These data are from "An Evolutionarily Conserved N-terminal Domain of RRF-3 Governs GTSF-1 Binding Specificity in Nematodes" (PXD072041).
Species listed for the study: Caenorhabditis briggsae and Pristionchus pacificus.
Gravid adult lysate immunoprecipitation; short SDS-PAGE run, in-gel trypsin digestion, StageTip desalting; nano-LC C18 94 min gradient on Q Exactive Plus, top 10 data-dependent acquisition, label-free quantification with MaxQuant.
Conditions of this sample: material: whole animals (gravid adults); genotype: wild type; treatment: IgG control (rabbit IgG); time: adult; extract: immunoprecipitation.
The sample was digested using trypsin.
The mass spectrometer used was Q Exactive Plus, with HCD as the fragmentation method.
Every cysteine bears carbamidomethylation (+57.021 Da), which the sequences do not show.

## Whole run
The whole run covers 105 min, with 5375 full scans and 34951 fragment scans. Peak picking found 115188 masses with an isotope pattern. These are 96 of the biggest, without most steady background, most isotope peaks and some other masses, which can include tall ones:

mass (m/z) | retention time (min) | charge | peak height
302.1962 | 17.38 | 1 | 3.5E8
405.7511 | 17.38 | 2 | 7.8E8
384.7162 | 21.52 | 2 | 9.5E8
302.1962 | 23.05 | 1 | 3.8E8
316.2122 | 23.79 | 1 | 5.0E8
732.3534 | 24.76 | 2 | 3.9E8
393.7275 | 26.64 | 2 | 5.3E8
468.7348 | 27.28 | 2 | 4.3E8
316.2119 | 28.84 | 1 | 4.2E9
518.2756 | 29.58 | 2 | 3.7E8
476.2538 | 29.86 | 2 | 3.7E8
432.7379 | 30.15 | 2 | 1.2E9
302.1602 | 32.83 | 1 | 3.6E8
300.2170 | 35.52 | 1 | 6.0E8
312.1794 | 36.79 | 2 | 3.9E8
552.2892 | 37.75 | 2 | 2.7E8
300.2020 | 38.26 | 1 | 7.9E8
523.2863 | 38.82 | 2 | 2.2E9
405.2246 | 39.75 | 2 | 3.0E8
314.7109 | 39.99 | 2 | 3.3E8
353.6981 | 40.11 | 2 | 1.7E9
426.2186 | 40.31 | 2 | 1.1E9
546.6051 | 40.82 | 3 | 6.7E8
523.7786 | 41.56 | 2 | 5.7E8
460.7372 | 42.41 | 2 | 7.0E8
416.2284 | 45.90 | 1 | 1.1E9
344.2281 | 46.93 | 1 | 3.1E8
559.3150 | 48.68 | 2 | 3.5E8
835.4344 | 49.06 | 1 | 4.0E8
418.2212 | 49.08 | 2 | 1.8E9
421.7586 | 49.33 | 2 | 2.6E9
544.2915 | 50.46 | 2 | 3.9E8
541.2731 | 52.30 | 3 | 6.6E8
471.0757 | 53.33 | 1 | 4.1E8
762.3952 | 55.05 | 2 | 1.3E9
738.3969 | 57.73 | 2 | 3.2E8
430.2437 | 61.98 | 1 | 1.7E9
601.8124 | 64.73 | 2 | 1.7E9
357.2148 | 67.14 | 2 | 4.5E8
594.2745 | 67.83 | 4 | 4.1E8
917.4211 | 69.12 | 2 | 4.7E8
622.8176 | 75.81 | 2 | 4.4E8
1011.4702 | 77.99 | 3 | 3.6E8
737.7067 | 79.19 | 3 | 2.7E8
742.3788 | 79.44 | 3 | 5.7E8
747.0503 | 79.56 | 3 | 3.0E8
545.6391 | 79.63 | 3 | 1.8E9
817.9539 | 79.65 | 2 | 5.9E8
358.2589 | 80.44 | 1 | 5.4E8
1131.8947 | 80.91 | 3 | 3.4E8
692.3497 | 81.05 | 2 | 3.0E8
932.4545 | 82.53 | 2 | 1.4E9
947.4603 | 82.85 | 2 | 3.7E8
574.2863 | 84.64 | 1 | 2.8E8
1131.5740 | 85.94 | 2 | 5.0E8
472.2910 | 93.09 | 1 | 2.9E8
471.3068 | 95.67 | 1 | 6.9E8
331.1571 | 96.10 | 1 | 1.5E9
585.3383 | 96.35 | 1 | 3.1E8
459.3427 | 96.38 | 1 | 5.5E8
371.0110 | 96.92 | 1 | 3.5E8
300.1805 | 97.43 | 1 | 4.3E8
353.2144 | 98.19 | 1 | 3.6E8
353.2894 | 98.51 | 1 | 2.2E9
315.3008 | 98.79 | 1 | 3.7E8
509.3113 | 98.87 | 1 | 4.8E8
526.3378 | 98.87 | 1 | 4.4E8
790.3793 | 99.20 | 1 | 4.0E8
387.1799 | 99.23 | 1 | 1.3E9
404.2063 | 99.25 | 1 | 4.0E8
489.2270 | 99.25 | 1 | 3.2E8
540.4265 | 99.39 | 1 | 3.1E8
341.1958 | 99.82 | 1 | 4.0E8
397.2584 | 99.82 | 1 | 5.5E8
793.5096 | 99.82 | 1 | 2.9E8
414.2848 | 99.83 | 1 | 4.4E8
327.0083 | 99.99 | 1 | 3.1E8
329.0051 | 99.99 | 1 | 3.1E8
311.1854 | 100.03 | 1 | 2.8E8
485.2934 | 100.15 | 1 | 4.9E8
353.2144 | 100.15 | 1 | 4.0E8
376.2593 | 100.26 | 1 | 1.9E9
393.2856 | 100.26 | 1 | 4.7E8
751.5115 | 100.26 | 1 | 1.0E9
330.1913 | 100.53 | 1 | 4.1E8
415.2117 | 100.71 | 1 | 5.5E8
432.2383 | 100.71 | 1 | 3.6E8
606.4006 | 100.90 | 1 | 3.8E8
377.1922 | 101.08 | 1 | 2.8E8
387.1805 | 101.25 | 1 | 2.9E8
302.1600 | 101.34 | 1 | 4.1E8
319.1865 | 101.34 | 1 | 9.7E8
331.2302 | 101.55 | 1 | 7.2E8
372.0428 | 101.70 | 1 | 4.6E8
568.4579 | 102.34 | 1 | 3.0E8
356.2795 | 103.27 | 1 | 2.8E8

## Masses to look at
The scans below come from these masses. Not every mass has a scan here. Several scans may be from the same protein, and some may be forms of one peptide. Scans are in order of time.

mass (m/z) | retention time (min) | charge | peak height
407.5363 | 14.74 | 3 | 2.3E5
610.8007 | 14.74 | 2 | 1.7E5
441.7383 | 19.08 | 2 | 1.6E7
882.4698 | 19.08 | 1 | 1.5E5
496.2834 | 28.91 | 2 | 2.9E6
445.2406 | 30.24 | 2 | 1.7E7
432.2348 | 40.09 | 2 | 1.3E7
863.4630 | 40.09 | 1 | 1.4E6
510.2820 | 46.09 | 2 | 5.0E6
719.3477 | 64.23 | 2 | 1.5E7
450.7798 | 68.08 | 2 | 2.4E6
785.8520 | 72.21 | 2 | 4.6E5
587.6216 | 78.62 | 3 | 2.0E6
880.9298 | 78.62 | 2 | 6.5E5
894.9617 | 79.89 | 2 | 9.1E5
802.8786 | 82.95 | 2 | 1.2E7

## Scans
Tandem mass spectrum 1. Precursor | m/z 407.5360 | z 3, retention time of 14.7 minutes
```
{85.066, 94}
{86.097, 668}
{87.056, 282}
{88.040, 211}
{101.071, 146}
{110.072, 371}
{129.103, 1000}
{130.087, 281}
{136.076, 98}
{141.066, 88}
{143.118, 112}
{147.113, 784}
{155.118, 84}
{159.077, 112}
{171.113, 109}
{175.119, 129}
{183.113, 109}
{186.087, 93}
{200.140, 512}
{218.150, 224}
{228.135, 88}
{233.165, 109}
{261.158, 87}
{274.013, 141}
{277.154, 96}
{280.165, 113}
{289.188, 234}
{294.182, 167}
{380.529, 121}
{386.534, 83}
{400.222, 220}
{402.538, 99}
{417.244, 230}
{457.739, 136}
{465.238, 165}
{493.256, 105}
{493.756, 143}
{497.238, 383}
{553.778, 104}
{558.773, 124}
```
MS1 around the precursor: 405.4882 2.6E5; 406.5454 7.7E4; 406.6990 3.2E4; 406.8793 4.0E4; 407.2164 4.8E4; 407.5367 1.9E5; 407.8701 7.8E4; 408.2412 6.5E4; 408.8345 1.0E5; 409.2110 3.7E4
Candidates:
1. NLKEDGM(+15.99)QAAK (very likely)
Ions assigned:
129.103 y1-18
147.113 y1
86.097 immonium L/I
200.140 a2
497.238 y9^2
87.056 a1
130.087 y1-17
289.188 y3
417.244 y4
218.150 y2
400.222 y4-17
88.040 immonium D
465.238 y9-64^2
101.071 immonium Q
553.778 y10^2
228.135 b2

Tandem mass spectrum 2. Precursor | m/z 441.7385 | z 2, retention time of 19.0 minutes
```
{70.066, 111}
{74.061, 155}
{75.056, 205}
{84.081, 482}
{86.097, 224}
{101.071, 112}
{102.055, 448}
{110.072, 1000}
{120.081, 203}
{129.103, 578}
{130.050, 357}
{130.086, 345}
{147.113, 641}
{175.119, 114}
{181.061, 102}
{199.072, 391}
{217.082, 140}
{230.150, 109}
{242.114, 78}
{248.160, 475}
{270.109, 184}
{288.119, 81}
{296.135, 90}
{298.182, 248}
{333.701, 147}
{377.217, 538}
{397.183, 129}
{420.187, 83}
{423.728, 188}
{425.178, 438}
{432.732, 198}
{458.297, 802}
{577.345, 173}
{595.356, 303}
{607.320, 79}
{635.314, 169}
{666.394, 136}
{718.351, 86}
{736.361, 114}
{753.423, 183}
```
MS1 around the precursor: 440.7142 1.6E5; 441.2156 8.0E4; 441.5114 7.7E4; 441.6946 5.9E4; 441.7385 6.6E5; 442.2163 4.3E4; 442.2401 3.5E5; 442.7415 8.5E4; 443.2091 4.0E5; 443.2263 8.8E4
Candidates:
1. (+42.01)-SSAHPITK (near certain)
Ions assigned:
110.072 immonium H
458.297 y4
147.113 y1
129.103 y1-18
377.217 y7^2
84.081 immonium K-17
248.160 y2
102.055 a1
425.178 b4
199.072 b2-18
130.050 b1
130.086 y1-17
595.356 y5
298.182 y5^2
86.097 immonium L/I
432.732 precursor-18^2
270.109 b3-18
753.423 y7
577.345 y5-18
635.314 b6
74.061 immonium T
333.701 y6^2
217.082 b2
666.394 y6
397.183 a4
736.361 b7
70.066 immonium P
230.150 y2-18
296.135 SAH internal
718.351 b7-18
288.119 b3
607.320 a6

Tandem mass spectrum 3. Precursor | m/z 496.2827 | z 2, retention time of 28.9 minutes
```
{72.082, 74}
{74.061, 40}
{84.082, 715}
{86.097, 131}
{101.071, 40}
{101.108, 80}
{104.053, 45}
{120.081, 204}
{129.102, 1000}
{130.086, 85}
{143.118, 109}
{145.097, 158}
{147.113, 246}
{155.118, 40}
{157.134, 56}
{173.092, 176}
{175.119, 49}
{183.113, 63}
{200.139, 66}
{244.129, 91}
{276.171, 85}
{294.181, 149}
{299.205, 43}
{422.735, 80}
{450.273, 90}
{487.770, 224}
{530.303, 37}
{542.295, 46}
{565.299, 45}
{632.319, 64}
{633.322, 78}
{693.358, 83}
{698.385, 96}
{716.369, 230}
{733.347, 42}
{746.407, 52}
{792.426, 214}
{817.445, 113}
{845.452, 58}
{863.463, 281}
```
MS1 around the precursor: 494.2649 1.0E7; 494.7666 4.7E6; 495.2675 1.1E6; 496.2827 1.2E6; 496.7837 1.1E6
Candidates:
1. KAVQDGVFK (near certain)
Ions assigned:
129.102 y1-18
84.082 immonium K-17
863.463 y8
147.113 y1
487.770 precursor-17^2
792.426 y7
120.081 immonium F
294.181 y2
698.385 b7
450.273 y4
130.086 y1-17
276.171 y2-18
693.358 y6
101.108 a1
72.082 immonium V
200.139 b2
183.113 b2-17
845.452 b8
542.295 b5
565.299 y5
299.205 b3
101.071 immonium Q

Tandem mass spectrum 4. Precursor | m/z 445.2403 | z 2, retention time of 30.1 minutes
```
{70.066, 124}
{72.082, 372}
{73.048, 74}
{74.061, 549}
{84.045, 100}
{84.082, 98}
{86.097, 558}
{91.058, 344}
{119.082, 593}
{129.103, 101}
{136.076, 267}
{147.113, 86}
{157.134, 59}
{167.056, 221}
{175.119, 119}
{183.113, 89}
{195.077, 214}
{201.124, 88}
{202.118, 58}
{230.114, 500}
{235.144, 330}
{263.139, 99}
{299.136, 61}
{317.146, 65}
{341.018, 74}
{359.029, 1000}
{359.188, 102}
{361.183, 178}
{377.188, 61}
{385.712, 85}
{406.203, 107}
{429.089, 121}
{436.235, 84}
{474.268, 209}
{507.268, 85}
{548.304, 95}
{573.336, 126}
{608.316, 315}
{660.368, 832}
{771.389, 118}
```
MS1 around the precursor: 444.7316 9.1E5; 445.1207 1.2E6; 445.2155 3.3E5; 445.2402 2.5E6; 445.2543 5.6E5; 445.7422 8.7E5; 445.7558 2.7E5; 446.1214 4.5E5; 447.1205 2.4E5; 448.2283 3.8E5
Candidates:
1. TQSVLGER (near certain)
Ions assigned:
660.368 y6
86.097 immonium L/I
74.061 a1
230.114 b2
72.082 immonium V
474.268 y4
361.183 y3
573.336 y5
175.119 y1
84.045 immonium E-18
385.712 y7-18^2
436.235 precursor-18^2
317.146 b3
299.136 b3-18
202.118 a2

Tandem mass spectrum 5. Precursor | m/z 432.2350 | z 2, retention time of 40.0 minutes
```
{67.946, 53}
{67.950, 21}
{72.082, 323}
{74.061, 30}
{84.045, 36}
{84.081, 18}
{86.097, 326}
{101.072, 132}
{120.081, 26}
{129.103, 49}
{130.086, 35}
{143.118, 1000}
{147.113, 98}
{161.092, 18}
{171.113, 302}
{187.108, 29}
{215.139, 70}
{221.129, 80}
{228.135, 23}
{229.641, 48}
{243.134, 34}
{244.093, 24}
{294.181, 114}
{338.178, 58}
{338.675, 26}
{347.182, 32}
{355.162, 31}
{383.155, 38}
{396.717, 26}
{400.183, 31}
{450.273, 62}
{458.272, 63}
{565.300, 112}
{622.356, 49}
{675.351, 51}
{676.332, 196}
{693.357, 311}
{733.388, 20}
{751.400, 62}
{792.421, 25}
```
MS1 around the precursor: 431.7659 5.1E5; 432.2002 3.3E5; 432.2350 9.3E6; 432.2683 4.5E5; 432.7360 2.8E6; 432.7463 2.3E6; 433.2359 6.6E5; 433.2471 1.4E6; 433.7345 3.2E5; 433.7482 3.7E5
Against scan 3, this peptide measures about 128.10 Da lighter. The peaks in common include scan 3's y1, y2, y4, y5, y6 and y7. Shifted by that mass: that scan's b3 to 171.113 (b2 here).
Candidates:
1. AVQDGVFK (very likely)
Ions assigned:
143.118 a2
72.082 immonium V
693.357 y6
171.113 b2
676.332 y6-17
101.072 immonium Q
294.181 y2
565.300 y5
147.113 y1
450.273 y4
338.178 y6-18^2
675.351 y6-18
129.103 y1-18
84.045 immonium Q-17
130.086 y1-17
347.182 y6^2
400.183 VQDG internal
396.717 y7^2
120.081 immonium F
792.421 y7
244.093 QD internal
228.135 VQ internal
84.081 immonium K-17

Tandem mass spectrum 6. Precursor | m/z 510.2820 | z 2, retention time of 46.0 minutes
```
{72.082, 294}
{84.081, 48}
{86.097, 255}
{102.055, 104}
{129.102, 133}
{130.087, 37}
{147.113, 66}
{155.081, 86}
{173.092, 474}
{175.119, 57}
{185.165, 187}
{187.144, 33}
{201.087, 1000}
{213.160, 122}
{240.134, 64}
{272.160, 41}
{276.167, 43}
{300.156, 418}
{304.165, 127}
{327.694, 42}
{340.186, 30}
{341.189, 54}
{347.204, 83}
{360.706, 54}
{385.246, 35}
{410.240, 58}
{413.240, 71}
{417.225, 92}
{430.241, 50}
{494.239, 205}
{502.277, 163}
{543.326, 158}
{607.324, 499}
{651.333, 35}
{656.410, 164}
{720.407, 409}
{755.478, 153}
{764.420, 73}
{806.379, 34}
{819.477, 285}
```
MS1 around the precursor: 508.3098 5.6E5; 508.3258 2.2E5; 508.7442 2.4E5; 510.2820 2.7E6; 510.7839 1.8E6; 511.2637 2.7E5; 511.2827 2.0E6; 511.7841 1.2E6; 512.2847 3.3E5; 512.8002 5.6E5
Candidates:
1. AEVIIM(+15.99)ATR (near certain)
Ions assigned:
201.087 b2
607.324 y5
173.092 a2
300.156 b3
720.407 y6
72.082 immonium V
819.477 y7
86.097 immonium L/I
494.239 y4
185.165 VI-28 internal
656.410 y6-64
543.326 y5-64
755.478 y7-64
304.165 y5^2
213.160 VI internal
102.055 immonium E
347.204 y3
413.240 b4
410.240 y7^2
175.119 y1
360.706 y6^2
430.241 y4-64
276.167 y2
272.160 a3
385.246 a4

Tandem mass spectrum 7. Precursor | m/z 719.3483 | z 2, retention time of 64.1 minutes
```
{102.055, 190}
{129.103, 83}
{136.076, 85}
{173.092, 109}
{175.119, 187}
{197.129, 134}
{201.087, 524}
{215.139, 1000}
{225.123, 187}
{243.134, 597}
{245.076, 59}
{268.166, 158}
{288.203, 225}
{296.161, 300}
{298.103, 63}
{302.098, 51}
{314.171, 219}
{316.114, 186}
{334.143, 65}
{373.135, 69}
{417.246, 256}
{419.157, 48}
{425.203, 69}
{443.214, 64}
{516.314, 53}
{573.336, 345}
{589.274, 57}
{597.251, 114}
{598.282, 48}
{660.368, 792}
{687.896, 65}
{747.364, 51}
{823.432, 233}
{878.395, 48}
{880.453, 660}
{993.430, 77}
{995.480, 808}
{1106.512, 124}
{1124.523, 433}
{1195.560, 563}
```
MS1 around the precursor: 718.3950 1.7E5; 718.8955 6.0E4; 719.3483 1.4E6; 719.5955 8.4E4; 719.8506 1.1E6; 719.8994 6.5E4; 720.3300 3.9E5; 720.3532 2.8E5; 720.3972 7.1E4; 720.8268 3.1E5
Candidates:
1. ELAEDGYSGVEIR (near certain)
Ions assigned:
215.139 a2
995.480 y9
660.368 y6
880.453 y8
243.134 b2
1195.560 y11
201.087 AE internal
1124.523 y10
573.336 y5
296.161 b3-18
417.246 y3
823.432 y7
288.203 y2
314.171 b3
102.055 a1
225.123 b2-18
175.119 y1
316.114 AED internal
1106.512 y10-18
597.251 b6-18
173.092 AE-28 internal
136.076 immonium Y
425.203 b4-18
373.135 AEDG internal
443.214 b4
298.103 AED-18 internal
245.076 ED internal
589.274 y11-18^2
516.314 y4
302.098 EDG internal
598.282 y11^2

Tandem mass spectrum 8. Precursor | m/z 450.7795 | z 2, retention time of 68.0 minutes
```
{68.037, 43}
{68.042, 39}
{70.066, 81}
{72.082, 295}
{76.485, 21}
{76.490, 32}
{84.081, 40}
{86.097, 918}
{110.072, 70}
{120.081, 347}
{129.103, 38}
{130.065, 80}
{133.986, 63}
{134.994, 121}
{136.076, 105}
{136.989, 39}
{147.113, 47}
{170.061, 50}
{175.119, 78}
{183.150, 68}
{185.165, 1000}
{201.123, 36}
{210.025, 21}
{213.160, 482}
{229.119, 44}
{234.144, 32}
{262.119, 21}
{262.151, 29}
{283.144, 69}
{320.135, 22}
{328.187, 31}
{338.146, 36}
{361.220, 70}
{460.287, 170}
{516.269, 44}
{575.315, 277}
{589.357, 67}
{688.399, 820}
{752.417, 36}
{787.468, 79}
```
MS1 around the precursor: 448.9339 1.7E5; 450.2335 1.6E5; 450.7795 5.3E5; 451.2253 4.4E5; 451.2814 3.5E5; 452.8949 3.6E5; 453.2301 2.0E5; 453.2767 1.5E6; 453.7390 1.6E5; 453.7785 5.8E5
Candidates:
1. LVLDVVSR (near certain)
Ions assigned:
185.165 a2
86.097 immonium L/I
688.399 y6
213.160 b2
72.082 immonium V
575.315 y5
460.287 y4
787.468 y7
175.119 y1
361.220 y3
229.119 LD internal
201.123 LD-28 internal
328.187 VLD internal
262.151 y2

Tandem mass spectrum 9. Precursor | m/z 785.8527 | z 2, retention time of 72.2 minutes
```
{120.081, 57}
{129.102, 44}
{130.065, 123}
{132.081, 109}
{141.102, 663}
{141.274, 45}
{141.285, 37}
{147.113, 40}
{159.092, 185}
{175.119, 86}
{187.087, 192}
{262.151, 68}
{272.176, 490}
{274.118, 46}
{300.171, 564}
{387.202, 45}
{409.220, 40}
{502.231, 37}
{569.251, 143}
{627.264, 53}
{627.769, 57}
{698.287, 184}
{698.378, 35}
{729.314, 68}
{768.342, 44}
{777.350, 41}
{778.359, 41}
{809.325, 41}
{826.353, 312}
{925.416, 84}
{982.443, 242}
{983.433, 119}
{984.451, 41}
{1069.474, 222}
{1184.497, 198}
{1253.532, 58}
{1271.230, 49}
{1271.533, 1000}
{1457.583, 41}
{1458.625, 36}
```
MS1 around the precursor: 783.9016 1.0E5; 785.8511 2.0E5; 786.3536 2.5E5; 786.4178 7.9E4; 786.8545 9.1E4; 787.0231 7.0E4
Candidates:
1. LWSDSGVQECFSR (near certain)
Ions assigned:
1271.533 y11
300.171 b2
272.176 a2
826.353 y6
982.443 y8
1069.474 y9
1184.497 y10
159.092 immonium W
698.287 y5
569.251 y4
175.119 y1
925.416 y7
262.151 y2
729.314 y12^2
1253.532 y11-18
120.081 immonium F
627.769 y11-18^2 13C
627.264 y11-18^2
274.118 WS internal
387.202 b3
809.325 y6-17
984.451 b9-18
409.220 y3
502.231 b4

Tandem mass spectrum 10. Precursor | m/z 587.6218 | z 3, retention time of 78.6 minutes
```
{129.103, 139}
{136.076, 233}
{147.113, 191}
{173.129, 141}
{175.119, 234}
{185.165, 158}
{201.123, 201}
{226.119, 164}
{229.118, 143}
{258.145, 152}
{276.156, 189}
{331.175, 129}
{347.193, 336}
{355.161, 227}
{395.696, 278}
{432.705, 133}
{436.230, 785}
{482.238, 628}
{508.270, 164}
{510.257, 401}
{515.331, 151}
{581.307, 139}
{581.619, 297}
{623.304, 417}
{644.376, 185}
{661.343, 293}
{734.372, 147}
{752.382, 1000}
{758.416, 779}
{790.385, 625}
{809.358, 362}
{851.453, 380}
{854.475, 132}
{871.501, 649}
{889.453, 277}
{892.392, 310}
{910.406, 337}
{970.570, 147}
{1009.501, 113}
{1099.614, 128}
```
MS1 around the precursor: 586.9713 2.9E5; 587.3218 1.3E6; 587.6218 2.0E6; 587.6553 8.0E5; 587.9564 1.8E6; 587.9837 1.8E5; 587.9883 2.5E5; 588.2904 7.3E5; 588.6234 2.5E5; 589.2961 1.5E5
Candidates:
1. RFGFDEGTVELYAEK (near certain)
Ions assigned:
752.382 y6
510.257 y4
851.453 y7
809.358 b7
910.406 b8
347.193 y3
892.392 b8-18
581.619 precursor-18^3
136.076 immonium Y
201.123 TV internal
147.113 y1
276.156 y2
508.270 b4
258.145 y2-18
734.372 y6-18
229.118 VE internal
173.129 TV-28 internal
129.103 y1-18

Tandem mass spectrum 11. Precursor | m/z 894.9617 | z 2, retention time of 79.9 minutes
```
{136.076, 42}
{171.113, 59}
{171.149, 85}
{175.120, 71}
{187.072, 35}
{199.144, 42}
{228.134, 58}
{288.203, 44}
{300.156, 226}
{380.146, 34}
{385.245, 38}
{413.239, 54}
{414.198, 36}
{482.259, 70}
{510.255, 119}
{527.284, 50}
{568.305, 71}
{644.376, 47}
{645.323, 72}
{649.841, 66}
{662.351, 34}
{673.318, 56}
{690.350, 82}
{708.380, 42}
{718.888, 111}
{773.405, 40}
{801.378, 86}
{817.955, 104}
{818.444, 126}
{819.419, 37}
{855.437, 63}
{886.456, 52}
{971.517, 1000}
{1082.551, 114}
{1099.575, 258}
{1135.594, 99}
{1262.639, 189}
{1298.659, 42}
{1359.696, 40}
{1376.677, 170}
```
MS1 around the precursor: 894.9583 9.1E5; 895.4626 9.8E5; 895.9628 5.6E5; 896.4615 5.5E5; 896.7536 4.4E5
Candidates:
1. LGELNYQPTEQDILR (near certain)
Ions assigned:
971.517 y8
1099.575 y9
300.156 b3
1262.639 y10
1376.677 y11
510.255 b5-17
1082.551 y9-17
801.378 b7-17
690.350 b6
175.120 y1
171.113 b2
228.134 LN internal
673.318 b6-17
413.239 b4
886.456 precursor-17^2
527.284 b5
644.376 y5
288.203 y2
136.076 immonium Y
385.245 a4
414.198 GELN internal
187.072 GE internal
662.351 a6

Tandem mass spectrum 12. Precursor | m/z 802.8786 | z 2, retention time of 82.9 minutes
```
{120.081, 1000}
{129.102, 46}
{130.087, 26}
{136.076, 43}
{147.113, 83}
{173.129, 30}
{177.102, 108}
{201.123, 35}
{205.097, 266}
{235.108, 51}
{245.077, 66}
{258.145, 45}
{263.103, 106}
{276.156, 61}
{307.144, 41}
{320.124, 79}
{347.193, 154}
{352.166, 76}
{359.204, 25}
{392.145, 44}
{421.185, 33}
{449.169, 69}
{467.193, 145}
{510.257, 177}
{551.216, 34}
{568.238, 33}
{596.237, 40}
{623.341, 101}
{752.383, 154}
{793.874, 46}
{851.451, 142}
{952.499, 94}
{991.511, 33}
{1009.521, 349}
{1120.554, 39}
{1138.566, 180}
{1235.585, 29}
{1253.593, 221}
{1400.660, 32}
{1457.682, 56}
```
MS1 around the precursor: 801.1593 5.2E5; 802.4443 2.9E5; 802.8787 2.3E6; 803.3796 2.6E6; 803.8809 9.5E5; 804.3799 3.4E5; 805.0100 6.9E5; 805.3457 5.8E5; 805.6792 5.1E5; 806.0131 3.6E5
Relative to scan 10, this peptide measures about 156.10 Da lighter. The peaks in common include scan 10's y1, y2, y3, y4, y6 and y7. Moved by the same mass: that scan's b4 to 352.166 (b3 here).
Candidates:
1. FGFDEGTVELYAEK (near certain)
Ions assigned:
120.081 immonium F
1009.521 y9
205.097 b2
1253.593 y11
1138.566 y10
510.257 y4
752.383 y6
347.193 y3
467.193 b4
851.451 y7
177.102 a2
263.103 FD internal
623.341 y5
952.499 y8
147.113 y1
320.124 GFD internal
352.166 b3
449.169 GFDE internal
245.077 DE internal
276.156 y2
1457.682 y13
235.108 YA internal
793.874 precursor-18^2
129.102 y1-18
258.145 y2-18
392.145 FDE internal
136.076 immonium Y
596.237 b5
1120.554 y10-18
201.123 TV internal
991.511 y9-18
568.238 a5
1400.660 y12
173.129 TV-28 internal
1235.585 y11-18
130.087 y1-17

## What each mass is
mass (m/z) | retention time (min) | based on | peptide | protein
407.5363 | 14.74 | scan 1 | NLKEDGM(+15.99)QAAK | Guanine nucleotide-binding protein G(O) subunit alpha (A0A8R1YGE6)
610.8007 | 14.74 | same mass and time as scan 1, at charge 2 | NLKEDGM(+15.99)QAAK | Guanine nucleotide-binding protein G(O) subunit alpha (A0A8R1YGE6)
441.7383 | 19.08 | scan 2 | (+42.01)-SSAHPITK | 40S ribosomal protein S3 (A0A454XWB4)
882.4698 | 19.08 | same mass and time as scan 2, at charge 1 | (+42.01)-SSAHPITK | 40S ribosomal protein S3 (A0A454XWB4)
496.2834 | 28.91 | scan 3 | KAVQDGVFK | 40S ribosomal protein S3 (A0A454XWB4)
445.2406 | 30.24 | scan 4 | TQSVLGER | 40S ribosomal protein S3 (A0A454XWB4)
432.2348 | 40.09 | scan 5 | AVQDGVFK | 40S ribosomal protein S3 (A0A454XWB4)
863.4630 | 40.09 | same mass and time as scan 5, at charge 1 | AVQDGVFK | 40S ribosomal protein S3 (A0A454XWB4)
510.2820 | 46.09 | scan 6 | AEVIIM(+15.99)ATR | 40S ribosomal protein S3 (A0A454XWB4)
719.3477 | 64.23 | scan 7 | ELAEDGYSGVEIR | 40S ribosomal protein S3 (A0A454XWB4)
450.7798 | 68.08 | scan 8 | LVLDVVSR | Guanine nucleotide-binding protein G(O) subunit alpha (A0A8R1YGE6)
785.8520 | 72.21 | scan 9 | LWSDSGVQECFSR | Guanine nucleotide-binding protein G(O) subunit alpha (A0A8R1YGE6)
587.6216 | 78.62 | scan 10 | RFGFDEGTVELYAEK | 40S ribosomal protein S3 (A0A454XWB4)
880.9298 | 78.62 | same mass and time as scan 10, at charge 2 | RFGFDEGTVELYAEK | 40S ribosomal protein S3 (A0A454XWB4)
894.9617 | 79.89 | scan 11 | LGELNYQPTEQDILR | Guanine nucleotide-binding protein G(O) subunit alpha (A0A8R1YGE6)
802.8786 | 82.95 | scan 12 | FGFDEGTVELYAEK | 40S ribosomal protein S3 (A0A454XWB4)

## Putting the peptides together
- Scans 1, 8, 9 and 11: 4 peptides of Guanine nucleotide-binding protein G(O) subunit alpha (WBGene00113200, A0A8R1YGE6, Pristionchus pacificus). These scans cover residues 22-32, 106-113, 131-143 and 163-177 of its 354 residues.
- Scans 2, 3, 4, 5, 6, 7, 10 and 12: 8 peptides of 40S ribosomal protein S3 (WBGene00114199, A0A454XWB4, Pristionchus pacificus). These scans cover residues 2-9, 12-20, 30-42, 48-64 and 78-92 of its 249 residues.